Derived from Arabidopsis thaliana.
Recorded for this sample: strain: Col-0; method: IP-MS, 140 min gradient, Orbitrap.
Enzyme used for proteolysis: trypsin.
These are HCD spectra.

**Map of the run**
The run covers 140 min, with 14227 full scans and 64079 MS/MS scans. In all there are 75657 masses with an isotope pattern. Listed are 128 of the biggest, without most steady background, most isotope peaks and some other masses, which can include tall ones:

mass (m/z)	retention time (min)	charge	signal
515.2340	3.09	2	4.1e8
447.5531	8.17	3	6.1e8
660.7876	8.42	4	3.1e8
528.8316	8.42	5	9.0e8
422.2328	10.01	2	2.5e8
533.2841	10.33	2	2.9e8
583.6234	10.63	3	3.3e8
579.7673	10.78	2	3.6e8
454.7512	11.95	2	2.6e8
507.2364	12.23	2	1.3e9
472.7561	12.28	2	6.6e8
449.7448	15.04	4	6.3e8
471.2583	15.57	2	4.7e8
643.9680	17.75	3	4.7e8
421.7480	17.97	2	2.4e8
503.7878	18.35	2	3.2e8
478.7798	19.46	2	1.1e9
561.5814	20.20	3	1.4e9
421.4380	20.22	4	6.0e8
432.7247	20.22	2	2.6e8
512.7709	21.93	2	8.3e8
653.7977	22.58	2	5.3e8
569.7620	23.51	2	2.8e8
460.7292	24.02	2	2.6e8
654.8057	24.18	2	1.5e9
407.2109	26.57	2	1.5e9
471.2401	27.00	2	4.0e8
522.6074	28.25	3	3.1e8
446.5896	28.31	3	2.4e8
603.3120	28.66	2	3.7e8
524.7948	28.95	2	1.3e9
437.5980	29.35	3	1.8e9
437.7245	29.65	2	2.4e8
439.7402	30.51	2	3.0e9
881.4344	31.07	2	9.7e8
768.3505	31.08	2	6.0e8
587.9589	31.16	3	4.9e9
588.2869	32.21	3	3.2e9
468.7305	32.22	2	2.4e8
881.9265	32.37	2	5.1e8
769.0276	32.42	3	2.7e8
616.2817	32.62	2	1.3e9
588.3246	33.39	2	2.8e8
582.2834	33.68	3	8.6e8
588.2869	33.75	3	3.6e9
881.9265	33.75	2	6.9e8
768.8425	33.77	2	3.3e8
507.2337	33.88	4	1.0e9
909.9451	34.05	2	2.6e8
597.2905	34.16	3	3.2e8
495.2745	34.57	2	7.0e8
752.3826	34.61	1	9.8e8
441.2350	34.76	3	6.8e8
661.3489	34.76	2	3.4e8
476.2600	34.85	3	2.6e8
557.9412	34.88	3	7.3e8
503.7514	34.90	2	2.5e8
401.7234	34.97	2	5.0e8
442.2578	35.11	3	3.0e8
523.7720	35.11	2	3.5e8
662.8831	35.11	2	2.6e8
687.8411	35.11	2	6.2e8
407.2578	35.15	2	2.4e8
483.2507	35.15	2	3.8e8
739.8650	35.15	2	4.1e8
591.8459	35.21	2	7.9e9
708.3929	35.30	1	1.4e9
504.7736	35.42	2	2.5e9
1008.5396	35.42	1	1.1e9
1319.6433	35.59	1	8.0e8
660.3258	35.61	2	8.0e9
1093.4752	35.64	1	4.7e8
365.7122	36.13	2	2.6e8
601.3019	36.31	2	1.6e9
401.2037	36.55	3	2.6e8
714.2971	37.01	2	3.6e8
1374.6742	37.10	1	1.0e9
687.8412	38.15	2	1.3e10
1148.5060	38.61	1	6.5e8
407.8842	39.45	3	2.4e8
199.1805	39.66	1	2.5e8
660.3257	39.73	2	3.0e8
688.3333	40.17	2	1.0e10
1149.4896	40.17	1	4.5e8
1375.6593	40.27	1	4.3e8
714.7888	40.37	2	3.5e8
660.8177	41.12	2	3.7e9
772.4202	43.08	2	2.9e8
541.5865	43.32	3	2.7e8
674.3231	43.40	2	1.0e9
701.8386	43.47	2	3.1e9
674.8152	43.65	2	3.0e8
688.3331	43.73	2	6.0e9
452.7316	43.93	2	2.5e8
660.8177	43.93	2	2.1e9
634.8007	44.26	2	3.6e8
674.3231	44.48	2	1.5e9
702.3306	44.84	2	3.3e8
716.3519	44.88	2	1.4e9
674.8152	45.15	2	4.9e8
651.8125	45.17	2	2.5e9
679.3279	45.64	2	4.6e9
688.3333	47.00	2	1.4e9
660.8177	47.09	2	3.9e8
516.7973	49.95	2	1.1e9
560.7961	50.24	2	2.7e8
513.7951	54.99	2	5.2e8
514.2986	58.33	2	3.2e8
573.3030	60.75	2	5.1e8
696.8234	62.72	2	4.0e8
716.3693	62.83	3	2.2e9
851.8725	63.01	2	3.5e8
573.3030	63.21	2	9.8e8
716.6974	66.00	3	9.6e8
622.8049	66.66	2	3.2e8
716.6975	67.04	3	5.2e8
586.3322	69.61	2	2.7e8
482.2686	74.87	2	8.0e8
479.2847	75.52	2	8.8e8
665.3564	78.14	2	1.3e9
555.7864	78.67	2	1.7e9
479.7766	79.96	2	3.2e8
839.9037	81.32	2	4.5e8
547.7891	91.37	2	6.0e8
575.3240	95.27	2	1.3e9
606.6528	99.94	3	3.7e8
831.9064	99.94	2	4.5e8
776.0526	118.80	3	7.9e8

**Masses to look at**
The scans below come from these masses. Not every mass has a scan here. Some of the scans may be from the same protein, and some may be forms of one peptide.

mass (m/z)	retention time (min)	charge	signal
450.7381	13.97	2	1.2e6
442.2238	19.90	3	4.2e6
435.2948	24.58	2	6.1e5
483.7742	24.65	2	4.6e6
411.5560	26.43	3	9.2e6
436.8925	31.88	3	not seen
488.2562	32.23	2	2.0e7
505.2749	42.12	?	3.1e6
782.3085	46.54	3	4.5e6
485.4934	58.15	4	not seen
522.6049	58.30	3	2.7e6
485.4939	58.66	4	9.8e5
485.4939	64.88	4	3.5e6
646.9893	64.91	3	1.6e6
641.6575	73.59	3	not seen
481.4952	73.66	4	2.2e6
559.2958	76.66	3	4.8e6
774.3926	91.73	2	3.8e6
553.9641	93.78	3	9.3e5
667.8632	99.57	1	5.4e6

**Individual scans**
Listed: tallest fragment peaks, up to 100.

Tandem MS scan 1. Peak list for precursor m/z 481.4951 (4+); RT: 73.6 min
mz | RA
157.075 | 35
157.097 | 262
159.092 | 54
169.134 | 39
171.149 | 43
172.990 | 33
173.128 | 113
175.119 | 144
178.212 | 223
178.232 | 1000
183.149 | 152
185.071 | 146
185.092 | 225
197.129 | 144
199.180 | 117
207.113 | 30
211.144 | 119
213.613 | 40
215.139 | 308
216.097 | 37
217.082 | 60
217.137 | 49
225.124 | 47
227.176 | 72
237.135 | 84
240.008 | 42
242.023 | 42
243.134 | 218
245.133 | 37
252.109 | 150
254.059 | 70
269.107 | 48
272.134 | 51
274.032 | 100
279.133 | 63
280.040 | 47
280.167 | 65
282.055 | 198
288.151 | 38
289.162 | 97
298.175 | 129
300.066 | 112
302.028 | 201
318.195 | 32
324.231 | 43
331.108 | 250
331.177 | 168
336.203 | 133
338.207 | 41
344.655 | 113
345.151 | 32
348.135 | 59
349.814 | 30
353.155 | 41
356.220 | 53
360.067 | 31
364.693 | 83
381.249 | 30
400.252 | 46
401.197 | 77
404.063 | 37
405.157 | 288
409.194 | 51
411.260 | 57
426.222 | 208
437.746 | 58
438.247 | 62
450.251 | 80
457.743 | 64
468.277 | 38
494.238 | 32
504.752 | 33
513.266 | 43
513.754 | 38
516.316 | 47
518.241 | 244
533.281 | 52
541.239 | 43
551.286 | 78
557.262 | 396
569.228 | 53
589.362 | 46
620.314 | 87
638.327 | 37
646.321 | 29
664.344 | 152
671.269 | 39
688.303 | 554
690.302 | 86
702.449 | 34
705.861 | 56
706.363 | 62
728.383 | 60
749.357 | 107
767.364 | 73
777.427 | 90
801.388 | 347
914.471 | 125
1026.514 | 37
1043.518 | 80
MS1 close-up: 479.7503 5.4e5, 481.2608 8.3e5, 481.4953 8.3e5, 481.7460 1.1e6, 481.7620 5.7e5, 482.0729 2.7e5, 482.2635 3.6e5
Annotation:
- 171.15: a2
- 175.12: y1
- 213.61: y3++
- 272.13: y2-NH3
- 279.13: y4++
- 289.16: y2
- 318.20: b3-H2O
- 336.20: b3
- 338.21: int. LEL-H2O
- 344.66: y5++
- 353.16: int. HNT
- 356.22: int. LEL
- 401.20: y6++
- 409.19: y3-NH3
- 426.22: y3
- 450.25: b4
- 457.74: y7++
- 533.28: b5-H2O
- 557.26: y4
- 620.31: b6-H2O
- 638.33: b6
- 688.30: y5
- 749.36: b7-H2O
- 767.36: b7
- 801.39: y6
- 914.47: y7
- 1043.52: y8
Possible peptides:
1) VVHNTSELELLMMHNR, probability 99%

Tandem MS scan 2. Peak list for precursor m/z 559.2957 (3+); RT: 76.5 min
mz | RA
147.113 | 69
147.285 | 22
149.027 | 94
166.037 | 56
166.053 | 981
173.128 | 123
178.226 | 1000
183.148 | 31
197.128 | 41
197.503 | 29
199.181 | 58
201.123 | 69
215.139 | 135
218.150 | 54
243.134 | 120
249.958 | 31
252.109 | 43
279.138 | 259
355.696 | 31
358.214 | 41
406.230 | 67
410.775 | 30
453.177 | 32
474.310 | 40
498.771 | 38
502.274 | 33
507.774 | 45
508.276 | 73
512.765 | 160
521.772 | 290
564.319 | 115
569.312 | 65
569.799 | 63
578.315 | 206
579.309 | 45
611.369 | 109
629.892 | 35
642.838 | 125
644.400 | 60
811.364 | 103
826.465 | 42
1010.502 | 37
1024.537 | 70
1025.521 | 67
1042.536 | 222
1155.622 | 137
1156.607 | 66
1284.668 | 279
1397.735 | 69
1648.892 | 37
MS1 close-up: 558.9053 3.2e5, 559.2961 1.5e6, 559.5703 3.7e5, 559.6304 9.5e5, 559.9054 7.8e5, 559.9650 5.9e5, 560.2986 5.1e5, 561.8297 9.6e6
Annotation:
- 166.05: y1
- 215.14: y2-CH4SO
- 243.13: int. EL
- 252.11: int. HN
- 279.14: y2
- 358.21: b3-NH3
- 474.31: b4
- 512.77: b9-H2O++
- 521.77: b9++
- 569.31: b10-H2O++
- 569.80: b10-NH3++
- 578.32: b10++
- 611.37: b5
- 642.84: b11++
- 826.47: b7
- 1024.54: b9-H2O
- 1025.52: b9-NH3
- 1042.54: b9
- 1155.62: b10
- 1284.67: b11
Possible peptides:
1) KFVVHNTSELELLM(ox), probability 99%

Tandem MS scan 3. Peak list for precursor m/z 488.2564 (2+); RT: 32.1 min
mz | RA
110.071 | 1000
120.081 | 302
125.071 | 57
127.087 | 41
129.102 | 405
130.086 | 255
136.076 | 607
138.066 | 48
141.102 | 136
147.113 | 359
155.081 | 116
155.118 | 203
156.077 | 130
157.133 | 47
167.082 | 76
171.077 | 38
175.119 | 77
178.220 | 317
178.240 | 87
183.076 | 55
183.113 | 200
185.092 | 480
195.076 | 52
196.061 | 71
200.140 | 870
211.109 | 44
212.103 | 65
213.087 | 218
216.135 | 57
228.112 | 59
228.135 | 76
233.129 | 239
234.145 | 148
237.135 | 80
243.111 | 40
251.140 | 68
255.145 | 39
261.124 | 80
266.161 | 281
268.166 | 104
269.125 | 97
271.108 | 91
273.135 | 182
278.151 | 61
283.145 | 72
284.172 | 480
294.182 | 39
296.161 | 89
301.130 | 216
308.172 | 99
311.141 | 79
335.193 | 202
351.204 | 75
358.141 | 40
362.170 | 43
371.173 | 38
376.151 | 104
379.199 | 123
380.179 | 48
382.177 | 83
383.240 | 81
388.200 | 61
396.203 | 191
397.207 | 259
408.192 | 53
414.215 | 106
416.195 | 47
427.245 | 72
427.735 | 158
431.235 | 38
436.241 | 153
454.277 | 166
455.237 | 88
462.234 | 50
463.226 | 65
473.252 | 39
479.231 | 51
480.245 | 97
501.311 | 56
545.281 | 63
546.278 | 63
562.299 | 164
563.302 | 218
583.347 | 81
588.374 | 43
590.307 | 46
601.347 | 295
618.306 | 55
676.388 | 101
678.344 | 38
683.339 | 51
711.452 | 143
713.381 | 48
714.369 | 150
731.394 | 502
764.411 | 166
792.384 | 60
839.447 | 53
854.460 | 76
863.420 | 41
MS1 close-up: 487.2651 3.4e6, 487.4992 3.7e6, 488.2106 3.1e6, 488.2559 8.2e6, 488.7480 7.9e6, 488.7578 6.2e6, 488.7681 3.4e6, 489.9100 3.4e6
Annotation:
- 110.07: H immonium
- 120.08: F immonium
- 129.10: y1-H2O
- 130.09: y1-NH3
- 136.08: Y immonium
- 147.11: y1
- 233.13: y4++
- 269.13: int. PNG
- 273.14: a2
- 294.18: y2
- 301.13: b2
- 351.20: y3
- 396.20: b3-H2O
- 414.22: b3
- 416.20: int. PNGF
- 562.30: y5
Possible peptides:
1) HYLPNGFK, probability 99%

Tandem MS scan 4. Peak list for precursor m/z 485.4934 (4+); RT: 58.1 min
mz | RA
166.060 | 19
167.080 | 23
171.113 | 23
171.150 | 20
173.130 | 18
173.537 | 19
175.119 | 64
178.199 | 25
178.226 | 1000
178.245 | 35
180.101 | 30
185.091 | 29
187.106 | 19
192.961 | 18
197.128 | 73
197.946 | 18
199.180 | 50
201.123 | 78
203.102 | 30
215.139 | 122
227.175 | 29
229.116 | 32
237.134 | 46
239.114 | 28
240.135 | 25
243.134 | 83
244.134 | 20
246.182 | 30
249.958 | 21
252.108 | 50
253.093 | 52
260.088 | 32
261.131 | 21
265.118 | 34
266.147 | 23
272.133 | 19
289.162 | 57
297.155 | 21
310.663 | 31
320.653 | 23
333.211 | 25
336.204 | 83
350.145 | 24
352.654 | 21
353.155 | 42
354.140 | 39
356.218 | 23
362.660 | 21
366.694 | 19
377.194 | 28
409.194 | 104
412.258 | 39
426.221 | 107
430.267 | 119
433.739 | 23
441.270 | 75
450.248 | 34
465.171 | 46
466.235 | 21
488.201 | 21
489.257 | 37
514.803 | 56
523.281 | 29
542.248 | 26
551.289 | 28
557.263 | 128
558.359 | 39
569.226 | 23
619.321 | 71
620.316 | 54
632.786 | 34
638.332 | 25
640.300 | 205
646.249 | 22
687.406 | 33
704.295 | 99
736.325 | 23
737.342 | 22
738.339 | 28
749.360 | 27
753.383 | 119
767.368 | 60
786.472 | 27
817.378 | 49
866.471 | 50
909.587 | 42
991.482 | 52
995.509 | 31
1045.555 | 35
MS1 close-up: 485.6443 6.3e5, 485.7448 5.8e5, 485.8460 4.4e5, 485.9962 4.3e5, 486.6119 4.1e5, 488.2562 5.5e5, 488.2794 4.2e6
Relative to scan 1, the neutral mass is about 15.99 Da heavier. Recurring here: scan 1's b3, b4, b6, b7, y1, y2, y3 and y4. Moved by the same mass, divided by the ion's charge: that scan's y5 to 704.30, y5++ to 352.65, y6 to 817.38, y6++ to 409.19.
Annotation:
- 171.15: a2
- 175.12: y1
- 272.13: y2-NH3
- 289.16: y2
- 310.66: b6-H2O++
- 320.65: y5-CH4SO++
- 336.20: b3
- 352.65: y5++
- 353.16: int. HNT
- 356.22: int. LEL
- 377.19: y6-CH4SO++
- 409.19: y6++
- 426.22: y3
- 450.25: b4
- 551.29: b5
- 557.26: y4
- 620.32: b6-H2O
- 638.33: b6
- 640.30: y5-CH4SO
- 704.30: y5
- 749.36: b7-H2O
- 753.38: y6-CH4SO
- 767.37: b7
- 817.38: y6
- 866.47: y7-CH4SO
- 991.48: b9-H2O
- 995.51: y8-CH4SO
Possible peptides:
1) VVHNTSELELLM(ox)MHNR, probability 98%

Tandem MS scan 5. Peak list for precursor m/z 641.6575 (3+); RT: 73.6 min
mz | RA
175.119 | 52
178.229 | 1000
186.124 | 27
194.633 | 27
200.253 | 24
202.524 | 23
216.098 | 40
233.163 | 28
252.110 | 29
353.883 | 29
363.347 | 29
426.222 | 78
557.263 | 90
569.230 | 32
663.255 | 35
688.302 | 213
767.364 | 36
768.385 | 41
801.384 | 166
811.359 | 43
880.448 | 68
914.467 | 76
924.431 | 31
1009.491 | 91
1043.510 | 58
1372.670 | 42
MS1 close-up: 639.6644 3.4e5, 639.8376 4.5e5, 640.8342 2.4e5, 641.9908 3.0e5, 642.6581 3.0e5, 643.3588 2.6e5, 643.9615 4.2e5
Same neutral mass as scan 1, in a different charge state and at about the same time. Recurring here: scan 1's b7, y1, y3, y4, y5, y6, y7 and y8.
Annotation:
- 175.12: y1
- 216.10: int. NT
- 252.11: int. HN
- 426.22: y3
- 557.26: y4
- 688.30: y5
- 767.36: b7
- 801.38: y6
- 880.45: b8
- 914.47: y7
- 1009.49: b9
- 1043.51: y8
- 1372.67: y11
Possible peptides:
1) VVHNTSELELLMMHNR, probability 99%

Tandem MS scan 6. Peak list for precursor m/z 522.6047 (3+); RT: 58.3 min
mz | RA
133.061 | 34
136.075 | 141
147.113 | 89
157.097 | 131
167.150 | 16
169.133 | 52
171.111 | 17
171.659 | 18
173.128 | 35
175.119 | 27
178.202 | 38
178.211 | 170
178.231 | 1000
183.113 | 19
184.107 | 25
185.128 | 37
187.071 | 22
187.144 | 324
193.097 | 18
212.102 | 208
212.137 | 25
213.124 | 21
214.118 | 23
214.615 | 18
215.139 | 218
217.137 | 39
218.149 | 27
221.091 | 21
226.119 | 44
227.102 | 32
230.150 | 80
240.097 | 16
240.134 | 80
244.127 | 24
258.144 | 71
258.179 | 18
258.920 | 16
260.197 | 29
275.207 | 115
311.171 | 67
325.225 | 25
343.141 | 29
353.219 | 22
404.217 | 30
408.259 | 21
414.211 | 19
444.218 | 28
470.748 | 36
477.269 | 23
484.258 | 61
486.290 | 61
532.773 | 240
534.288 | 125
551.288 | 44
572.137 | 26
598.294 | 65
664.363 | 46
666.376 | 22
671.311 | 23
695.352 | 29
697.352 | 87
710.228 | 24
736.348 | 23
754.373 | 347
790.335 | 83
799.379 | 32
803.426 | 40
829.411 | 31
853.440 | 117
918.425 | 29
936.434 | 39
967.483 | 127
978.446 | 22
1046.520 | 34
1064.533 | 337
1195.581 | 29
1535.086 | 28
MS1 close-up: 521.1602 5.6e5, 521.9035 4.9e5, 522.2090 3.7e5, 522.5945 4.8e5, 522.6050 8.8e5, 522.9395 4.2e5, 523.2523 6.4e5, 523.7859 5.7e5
Annotation:
- 136.08: Y immonium
- 147.11: y1
- 157.10: b2
- 184.11: int. PN-CO
- 187.14: int. TL-CO
- 193.10: int. GY-CO
- 212.10: int. PN
- 214.12: int. NV
- 215.14: int. TL
- 221.09: int. GY
- 230.15: a3
- 240.13: b3-H2O
- 244.13: int. DK
- 258.14: b3
- 258.18: y2-NH3
- 275.21: y2
- 311.17: int. PNV
- 343.14: int. MPN
- 353.22: b4-H2O
- 477.27: y4
- 484.26: b5-H2O
- 532.77: y10++
- 534.29: y5
- 598.29: y11++
- 695.35: b7-H2O
- 697.35: y6
- 754.37: y7
- 853.44: y8
- 967.48: y9
- 1046.52: y10-H2O
- 1064.53: y10
- 1195.58: y11
Possible peptides:
1) GVTLMPNVGYGSDKK, probability 99%

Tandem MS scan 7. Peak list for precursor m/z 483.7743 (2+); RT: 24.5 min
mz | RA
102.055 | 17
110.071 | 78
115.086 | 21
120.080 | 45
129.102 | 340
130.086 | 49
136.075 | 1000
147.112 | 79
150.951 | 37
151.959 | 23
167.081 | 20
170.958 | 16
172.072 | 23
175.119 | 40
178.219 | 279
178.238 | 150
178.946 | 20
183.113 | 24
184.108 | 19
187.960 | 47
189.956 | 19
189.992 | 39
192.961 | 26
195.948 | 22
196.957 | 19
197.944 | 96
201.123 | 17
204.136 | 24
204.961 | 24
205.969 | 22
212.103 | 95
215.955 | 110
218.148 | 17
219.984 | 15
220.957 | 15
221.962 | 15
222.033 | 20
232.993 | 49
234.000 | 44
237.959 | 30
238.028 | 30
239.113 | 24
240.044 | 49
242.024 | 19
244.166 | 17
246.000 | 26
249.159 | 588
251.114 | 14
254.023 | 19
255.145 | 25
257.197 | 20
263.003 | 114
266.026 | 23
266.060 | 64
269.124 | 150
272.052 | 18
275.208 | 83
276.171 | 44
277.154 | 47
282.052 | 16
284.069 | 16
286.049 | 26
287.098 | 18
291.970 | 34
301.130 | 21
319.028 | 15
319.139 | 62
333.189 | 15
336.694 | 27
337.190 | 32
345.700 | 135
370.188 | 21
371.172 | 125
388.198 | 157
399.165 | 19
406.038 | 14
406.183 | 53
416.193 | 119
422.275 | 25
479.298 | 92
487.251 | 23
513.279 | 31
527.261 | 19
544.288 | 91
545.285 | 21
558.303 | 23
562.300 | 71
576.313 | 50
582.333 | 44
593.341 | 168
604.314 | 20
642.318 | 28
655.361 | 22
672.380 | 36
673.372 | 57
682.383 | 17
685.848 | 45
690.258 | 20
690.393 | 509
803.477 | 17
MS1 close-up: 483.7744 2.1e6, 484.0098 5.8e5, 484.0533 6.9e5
Annotation:
- 120.08: F immonium
- 129.10: y1-H2O
- 130.09: y1-NH3
- 136.08: Y immonium
- 147.11: y1
- 172.07: int. NG
- 184.11: int. PN-CO
- 212.10: int. PN
- 249.16: a2
- 257.20: y2-H2O
- 269.12: int. PNG
- 275.21: y2
- 276.17: int. FK
- 277.15: b2
- 319.14: int. NGF
- 333.19: int. GFK
- 337.19: y6-NH3++
- 345.70: y6++
- 416.19: int. PNGF
- 422.28: y3
- 479.30: y4
- 527.26: b5-H2O
- 544.29: int. PNGFK
- 576.31: y5-NH3
- 593.34: y5
- 673.37: y6-NH3
- 690.39: y6
- 803.48: y7
Possible peptides:
1) YLPNGFKK, probability 99%

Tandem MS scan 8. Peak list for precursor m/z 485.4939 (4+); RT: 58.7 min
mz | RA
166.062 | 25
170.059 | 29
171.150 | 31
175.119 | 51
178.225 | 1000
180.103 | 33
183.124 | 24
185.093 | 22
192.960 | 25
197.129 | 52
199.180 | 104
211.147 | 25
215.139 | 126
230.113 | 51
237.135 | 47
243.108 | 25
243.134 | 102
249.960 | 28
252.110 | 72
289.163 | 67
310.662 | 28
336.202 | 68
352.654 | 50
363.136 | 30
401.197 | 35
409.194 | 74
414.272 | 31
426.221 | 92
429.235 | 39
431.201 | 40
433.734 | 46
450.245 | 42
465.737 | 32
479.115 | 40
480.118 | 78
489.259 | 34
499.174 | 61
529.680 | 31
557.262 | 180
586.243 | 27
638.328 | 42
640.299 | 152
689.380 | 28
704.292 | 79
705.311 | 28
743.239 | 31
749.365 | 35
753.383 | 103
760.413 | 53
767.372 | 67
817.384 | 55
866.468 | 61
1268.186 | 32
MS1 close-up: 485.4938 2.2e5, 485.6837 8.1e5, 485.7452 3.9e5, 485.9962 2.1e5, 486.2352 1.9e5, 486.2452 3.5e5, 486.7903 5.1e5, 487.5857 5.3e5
The same precursor as scan 4. The peaks in common include scan 4's y1, y2, y3, y4, y5, y5++, y6 and y6++.
Annotation:
- 171.15: a2
- 175.12: y1
- 289.16: y2
- 310.66: b6-H2O++
- 336.20: b3
- 352.65: y5++
- 409.19: y6++
- 426.22: y3
- 433.73: y7-CH4SO++
- 450.25: b4
- 465.74: y7++
- 557.26: y4
- 638.33: b6
- 640.30: y5-CH4SO
- 704.29: y5
- 749.37: b7-H2O
- 753.38: y6-CH4SO
- 767.37: b7
- 817.38: y6
- 866.47: y7-CH4SO
Possible peptides:
1) VVHNTSELELLM(ox)MHNR, probability 95%

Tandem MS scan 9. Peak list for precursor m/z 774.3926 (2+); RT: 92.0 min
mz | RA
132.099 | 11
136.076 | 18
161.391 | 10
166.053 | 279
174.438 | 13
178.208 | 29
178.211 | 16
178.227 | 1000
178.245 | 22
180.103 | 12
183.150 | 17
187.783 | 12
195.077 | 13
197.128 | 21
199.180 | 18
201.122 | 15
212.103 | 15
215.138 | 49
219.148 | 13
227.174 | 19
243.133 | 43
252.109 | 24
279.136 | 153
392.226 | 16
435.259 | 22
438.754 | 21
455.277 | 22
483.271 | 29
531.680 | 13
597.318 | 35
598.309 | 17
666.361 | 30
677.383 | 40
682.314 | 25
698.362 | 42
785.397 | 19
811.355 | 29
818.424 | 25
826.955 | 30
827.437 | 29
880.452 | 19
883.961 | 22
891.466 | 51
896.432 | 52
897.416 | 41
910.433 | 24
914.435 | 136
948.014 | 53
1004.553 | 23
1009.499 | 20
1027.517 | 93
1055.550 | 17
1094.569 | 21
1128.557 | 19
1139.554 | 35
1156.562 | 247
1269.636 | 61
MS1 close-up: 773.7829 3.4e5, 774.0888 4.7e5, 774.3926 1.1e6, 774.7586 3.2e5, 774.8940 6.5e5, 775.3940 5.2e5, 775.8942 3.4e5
Against scan 2, the neutral mass is about 128.09 Da lighter. Shared peaks include that scan's y1 and y2. Moved by the same mass: that scan's b5 to 483.27 (b4 here), b7 to 698.36 (b6 here), b9 to 914.44 (b8 here), b10 to 1027.52 (b9 here), b11 to 1156.56 (b10 here).
Annotation:
- 166.05: y1
- 215.14: y2-CH4SO
- 219.15: a2
- 279.14: y2
- 392.23: y3
- 455.28: a4
- 483.27: b4
- 597.32: b5
- 698.36: b6
- 785.40: b7
- 896.43: b8-H2O
- 897.42: b8-NH3
- 914.44: b8
- 1009.50: b9-H2O
- 1027.52: b9
- 1156.56: b10
- 1269.64: b11
Possible peptides:
1) FVVHNTSELELLM(ox), probability 99%

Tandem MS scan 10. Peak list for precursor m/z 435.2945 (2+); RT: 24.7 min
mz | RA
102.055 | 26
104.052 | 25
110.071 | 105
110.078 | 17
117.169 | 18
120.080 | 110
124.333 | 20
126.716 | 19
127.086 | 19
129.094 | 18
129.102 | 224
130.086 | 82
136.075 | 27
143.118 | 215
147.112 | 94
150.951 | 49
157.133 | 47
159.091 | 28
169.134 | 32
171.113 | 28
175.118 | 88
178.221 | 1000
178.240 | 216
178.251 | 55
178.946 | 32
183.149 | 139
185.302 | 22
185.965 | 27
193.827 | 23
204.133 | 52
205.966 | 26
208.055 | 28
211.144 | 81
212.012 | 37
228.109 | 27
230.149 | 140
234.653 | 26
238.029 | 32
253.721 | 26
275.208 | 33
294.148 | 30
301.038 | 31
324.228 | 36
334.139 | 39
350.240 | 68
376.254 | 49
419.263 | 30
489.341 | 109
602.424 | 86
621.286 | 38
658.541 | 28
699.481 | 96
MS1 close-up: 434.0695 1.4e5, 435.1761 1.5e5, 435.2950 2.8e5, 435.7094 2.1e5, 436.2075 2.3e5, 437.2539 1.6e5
Annotation:
- 129.10: y1-H2O
- 130.09: y1-NH3
- 143.12: a2
- 147.11: y1
- 171.11: b2
- 275.21: y2
- 324.23: int. PLL
- 350.24: y6++
- 376.25: y3
- 489.34: y4
- 602.42: y5
- 699.48: y6
Possible peptides:
1) AVPLLTKK, probability 99%

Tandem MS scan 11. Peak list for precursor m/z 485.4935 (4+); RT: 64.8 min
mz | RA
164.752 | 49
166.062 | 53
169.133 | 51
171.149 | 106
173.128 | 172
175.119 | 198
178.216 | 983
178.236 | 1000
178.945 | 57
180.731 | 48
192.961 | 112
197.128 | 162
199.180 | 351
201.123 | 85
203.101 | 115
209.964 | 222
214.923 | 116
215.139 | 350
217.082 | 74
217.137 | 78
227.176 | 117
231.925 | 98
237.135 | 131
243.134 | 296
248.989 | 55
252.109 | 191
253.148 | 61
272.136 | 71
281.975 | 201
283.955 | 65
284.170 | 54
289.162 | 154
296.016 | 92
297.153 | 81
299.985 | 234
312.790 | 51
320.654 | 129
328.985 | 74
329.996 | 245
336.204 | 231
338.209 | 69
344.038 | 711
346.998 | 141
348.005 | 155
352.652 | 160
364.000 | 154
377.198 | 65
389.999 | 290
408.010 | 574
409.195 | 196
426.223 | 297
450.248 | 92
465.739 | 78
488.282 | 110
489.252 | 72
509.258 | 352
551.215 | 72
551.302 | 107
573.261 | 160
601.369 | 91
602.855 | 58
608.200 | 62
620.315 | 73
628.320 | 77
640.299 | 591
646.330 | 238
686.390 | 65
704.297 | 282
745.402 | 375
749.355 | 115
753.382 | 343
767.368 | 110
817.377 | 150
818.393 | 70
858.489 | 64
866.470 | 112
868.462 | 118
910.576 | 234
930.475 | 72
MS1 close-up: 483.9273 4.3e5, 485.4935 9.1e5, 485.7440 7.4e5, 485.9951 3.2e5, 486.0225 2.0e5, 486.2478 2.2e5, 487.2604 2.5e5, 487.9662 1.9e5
The same precursor as scan 4, but 7 min later. A modification may sit on another residue here, which would move the fragments between the two sites. Recurring here: scan 4's b7, y1, y2, y3, y5, y5++, y6 and y6++.
Annotation:
- 171.15: a2
- 175.12: y1
- 272.14: y2-NH3
- 289.16: y2
- 320.65: y5-CH4SO++
- 336.20: b3
- 352.65: y5++
- 377.20: y6-CH4SO++
- 409.20: y6++
- 426.22: y3
- 450.25: b4
- 465.74: y7++
- 509.26: y4-CH4SO
- 551.30: b5
- 573.26: y4
- 620.32: b6-H2O
- 640.30: y5-CH4SO
- 704.30: y5
- 749.36: b7-H2O
- 753.38: y6-CH4SO
- 767.37: b7
- 817.38: y6
- 866.47: y7-CH4SO
- 930.48: y7
Possible peptides:
1) VVHNTSELELLMM(ox)HNR, probability 95%

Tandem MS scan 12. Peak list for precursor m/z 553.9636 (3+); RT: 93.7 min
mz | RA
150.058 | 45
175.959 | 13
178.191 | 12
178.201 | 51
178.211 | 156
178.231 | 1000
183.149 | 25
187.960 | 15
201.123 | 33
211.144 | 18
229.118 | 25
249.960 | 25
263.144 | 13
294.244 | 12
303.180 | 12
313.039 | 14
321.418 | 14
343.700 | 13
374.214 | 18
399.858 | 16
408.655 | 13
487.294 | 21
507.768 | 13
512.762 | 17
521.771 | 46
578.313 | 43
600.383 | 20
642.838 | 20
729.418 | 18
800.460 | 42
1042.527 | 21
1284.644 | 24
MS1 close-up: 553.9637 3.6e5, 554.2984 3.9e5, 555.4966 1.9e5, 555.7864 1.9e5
Compared with scan 2, the neutral mass is about 16.00 Da lighter. Shared peaks include scan 2's b9, b9++, b10++, b11 and b11++. Shifted by that mass: scan 2's y1 to 150.06, y2 to 263.14.
Annotation:
- 150.06: y1
- 263.14: y2
- 512.76: b9-H2O++
- 521.77: b9++
- 578.31: b10++
- 642.84: b11++
- 1042.53: b9
- 1284.64: b11
Possible peptides:
1) KFVVHNTSELELLM, probability 90%

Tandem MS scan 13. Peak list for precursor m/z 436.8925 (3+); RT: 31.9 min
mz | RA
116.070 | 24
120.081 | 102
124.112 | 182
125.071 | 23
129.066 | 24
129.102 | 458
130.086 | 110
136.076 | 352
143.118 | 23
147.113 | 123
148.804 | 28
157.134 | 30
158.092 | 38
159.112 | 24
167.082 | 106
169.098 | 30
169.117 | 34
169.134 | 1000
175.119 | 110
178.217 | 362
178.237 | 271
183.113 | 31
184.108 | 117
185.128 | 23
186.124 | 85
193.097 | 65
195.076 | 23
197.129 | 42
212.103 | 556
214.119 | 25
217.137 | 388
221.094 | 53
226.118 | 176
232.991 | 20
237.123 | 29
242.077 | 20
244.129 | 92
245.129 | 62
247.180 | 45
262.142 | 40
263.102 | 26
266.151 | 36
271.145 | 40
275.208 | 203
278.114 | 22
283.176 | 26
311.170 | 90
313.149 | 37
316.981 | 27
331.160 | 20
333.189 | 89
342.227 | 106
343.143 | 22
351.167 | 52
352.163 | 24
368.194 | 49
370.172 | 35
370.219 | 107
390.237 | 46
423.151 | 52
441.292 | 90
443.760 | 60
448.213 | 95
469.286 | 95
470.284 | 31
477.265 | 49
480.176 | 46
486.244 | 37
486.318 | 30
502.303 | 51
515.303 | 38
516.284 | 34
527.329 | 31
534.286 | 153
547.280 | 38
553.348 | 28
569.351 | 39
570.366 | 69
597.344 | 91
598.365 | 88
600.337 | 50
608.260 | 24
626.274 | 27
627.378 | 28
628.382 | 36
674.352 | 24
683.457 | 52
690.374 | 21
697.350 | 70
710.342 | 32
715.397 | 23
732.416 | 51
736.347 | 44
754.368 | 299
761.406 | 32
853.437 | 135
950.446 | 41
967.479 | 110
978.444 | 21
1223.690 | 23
Relative to scan 6, the neutral mass is about 257.14 Da lighter. Shared peaks include that scan's y1, y2, y4, y5, y6, y7, y8 and y9.
Annotation:
- 129.10: y1-H2O
- 130.09: y1-NH3
- 136.08: Y immonium
- 147.11: y1
- 217.14: a2
- 245.13: b2
- 275.21: y2
- 278.11: int. GYG
- 311.17: int. PNV
- 313.15: int. SDK-H2O
- 331.16: int. SDK
- 343.14: int. MPN
- 368.19: int. PNVG
- 390.24: y3
- 423.15: int. YGSD
- 477.27: y4
- 534.29: y5
- 697.35: y6
- 754.37: y7
- 853.44: y8
- 950.45: y9-NH3
- 967.48: y9
Possible peptides:
1) LMPNVGYGSDKK, probability 99%

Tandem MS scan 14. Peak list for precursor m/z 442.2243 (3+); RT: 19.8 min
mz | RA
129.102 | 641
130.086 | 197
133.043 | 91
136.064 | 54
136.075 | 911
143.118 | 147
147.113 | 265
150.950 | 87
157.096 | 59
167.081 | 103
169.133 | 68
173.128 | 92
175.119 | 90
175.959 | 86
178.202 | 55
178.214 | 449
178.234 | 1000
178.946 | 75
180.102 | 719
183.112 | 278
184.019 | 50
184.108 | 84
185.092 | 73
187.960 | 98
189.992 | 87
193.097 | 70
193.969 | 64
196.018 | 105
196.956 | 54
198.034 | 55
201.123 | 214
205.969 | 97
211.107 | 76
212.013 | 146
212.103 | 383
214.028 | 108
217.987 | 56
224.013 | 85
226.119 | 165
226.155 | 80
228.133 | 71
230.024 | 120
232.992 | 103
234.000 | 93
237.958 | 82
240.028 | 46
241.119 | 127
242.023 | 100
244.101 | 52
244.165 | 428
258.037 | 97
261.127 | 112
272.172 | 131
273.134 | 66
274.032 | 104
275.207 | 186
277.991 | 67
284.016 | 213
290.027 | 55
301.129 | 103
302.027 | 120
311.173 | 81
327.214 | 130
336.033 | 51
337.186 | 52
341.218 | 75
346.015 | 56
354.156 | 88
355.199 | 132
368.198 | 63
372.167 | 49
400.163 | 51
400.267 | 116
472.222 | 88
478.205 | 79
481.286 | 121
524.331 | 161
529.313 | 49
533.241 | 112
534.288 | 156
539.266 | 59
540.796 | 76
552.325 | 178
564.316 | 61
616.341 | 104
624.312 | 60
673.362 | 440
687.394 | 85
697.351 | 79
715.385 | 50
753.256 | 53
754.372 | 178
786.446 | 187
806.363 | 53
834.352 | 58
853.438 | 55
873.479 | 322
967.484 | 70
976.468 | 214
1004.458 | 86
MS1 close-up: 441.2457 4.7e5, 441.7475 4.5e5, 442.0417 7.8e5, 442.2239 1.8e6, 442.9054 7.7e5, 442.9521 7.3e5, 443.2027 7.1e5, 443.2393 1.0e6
Against scan 13, the neutral mass is about 16.00 Da heavier. Recurring here: scan 13's y1, y2, y5, y6, y7, y8 and y9. Shifted by that mass: scan 13's b2 to 261.13.
Annotation:
- 129.10: y1-H2O
- 130.09: y1-NH3
- 136.08: Y immonium
- 147.11: y1
- 261.13: b2
- 275.21: y2
- 472.22: b4
- 534.29: y5
- 564.32: b6-CH4SO
- 697.35: y6
- 754.37: y7
- 853.44: y8
- 967.48: y9
Possible peptides:
1) LM(ox)PNVGYGSDKK, probability 95%

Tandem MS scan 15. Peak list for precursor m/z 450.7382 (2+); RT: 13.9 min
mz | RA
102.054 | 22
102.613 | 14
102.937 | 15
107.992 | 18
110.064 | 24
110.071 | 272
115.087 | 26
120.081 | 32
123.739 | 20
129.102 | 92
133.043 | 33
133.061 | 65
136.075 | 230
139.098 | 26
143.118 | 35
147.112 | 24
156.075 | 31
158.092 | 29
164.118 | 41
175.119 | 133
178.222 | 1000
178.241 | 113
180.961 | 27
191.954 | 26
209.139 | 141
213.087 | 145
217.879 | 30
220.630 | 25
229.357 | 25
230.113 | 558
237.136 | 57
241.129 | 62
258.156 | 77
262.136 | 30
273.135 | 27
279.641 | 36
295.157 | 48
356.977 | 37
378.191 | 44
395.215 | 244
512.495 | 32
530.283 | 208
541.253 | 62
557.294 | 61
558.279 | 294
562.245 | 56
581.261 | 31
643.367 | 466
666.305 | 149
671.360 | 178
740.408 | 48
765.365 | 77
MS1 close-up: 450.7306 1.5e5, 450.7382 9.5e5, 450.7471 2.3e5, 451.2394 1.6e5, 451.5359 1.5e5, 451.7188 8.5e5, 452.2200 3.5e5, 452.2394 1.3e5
Annotation:
- 110.07: H immonium
- 133.06: y1
- 136.08: Y immonium
- 213.09: y2-NH3
- 230.11: y2
- 241.13: b2-NH3
- 258.16: b2
- 279.64: b4++
- 378.19: b3-NH3
- 395.22: b3
- 530.28: a4
- 541.25: b4-NH3
- 558.28: b4
- 643.37: a5
- 671.36: b5
Possible peptides:
1) TRHYLPN, probability 95%

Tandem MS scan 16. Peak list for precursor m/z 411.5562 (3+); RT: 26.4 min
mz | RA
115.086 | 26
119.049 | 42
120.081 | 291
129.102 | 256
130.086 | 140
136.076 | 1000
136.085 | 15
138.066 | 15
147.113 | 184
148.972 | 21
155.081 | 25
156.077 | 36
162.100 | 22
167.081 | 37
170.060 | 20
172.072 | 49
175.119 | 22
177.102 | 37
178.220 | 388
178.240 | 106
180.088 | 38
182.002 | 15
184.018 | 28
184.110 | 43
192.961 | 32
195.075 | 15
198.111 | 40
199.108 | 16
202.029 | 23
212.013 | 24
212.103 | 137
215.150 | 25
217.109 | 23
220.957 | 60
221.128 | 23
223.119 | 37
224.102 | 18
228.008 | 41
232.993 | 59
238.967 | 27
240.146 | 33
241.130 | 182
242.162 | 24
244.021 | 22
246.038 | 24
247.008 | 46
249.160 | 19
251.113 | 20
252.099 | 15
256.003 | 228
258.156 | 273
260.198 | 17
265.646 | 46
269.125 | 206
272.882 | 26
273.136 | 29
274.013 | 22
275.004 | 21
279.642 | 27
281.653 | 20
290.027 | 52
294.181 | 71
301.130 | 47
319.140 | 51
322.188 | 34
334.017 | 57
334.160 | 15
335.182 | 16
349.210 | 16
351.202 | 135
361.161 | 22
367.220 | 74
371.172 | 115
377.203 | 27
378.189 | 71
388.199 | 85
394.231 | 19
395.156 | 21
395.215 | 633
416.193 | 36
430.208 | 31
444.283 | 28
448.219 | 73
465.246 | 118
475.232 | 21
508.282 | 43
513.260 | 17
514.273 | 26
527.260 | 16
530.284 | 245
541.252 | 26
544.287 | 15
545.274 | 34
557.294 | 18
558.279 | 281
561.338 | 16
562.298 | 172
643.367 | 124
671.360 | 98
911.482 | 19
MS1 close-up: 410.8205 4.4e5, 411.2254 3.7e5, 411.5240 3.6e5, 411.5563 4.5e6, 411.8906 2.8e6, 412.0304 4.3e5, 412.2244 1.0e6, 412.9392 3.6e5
Relative to scan 3, the neutral mass is about 257.15 Da heavier. Shared peaks include scan 3's y1, y2, y3 and y5. Shifted by that mass: that scan's b2 to 558.28 (b4 here), b3 to 671.36 (b5 here).
Annotation:
- 120.08: F immonium
- 129.10: y1-H2O
- 130.09: y1-NH3
- 136.08: Y immonium
- 147.11: y1
- 172.07: int. NG
- 198.11: b3++
- 212.10: int. PN
- 240.15: b2-H2O
- 241.13: b2-NH3
- 258.16: b2
- 269.13: int. PNG
- 273.14: int. HY-CO
- 279.64: b4++
- 281.65: y5++
- 294.18: y2
- 301.13: int. HY
- 319.14: int. NGF
- 351.20: y3
- 367.22: a3
- 377.20: b3-H2O
- 378.19: b3-NH3
- 395.22: b3
- 416.19: int. PNGF
- 448.22: y4-NH3
- 465.25: y4
- 530.28: a4
- 541.25: b4-NH3
- 545.27: y5-NH3
- 558.28: b4
- 562.30: y5
- 643.37: a5
- 671.36: b5
Possible peptides:
1) TRHYLPNGFK, probability 99%

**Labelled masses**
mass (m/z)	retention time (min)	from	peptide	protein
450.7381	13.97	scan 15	TRHYLPN	RPL32A (or a close relative)
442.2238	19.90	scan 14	LM(ox)PNVGYGSDKK	RPL32A (or a close relative)
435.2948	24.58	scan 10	AVPLLTKK	RPL32A (or a close relative)
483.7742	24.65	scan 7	YLPNGFKK	RPL32A (or a close relative)
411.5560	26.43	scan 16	TRHYLPNGFK	RPL32A (or a close relative)
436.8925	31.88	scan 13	LMPNVGYGSDKK	RPL32A (or a close relative)
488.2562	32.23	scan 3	HYLPNGFK	RPL32A (or a close relative)
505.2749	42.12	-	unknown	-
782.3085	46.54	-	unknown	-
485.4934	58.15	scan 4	VVHNTSELELLM(ox)MHNR	RPL32A
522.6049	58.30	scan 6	GVTLMPNVGYGSDKK	RPL32A (or a close relative)
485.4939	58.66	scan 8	VVHNTSELELLM(ox)MHNR	RPL32A
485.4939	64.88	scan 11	VVHNTSELELLMM(ox)HNR	RPL32A
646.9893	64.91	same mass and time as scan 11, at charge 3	VVHNTSELELLMM(ox)HNR	RPL32A
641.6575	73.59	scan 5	VVHNTSELELLMMHNR	RPL32A
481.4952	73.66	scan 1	VVHNTSELELLMMHNR	RPL32A
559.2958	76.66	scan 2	KFVVHNTSELELLM(ox)	RPL32A
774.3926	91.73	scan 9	FVVHNTSELELLM(ox)	RPL32A
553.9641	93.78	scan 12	KFVVHNTSELELLM	RPL32A
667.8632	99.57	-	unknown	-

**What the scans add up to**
- Scans 1, 2, 3, 4, 5, 6, 7, 8, 9, 10, 11, 12, 13, 14, 15 and 16: 10 peptides of Large ribosomal subunit protein eL32z (RPL32A, P49211). These scans cover residues 2-9 and 49-91 of its 133 residues. 7 of the peptides could also come from a close relative.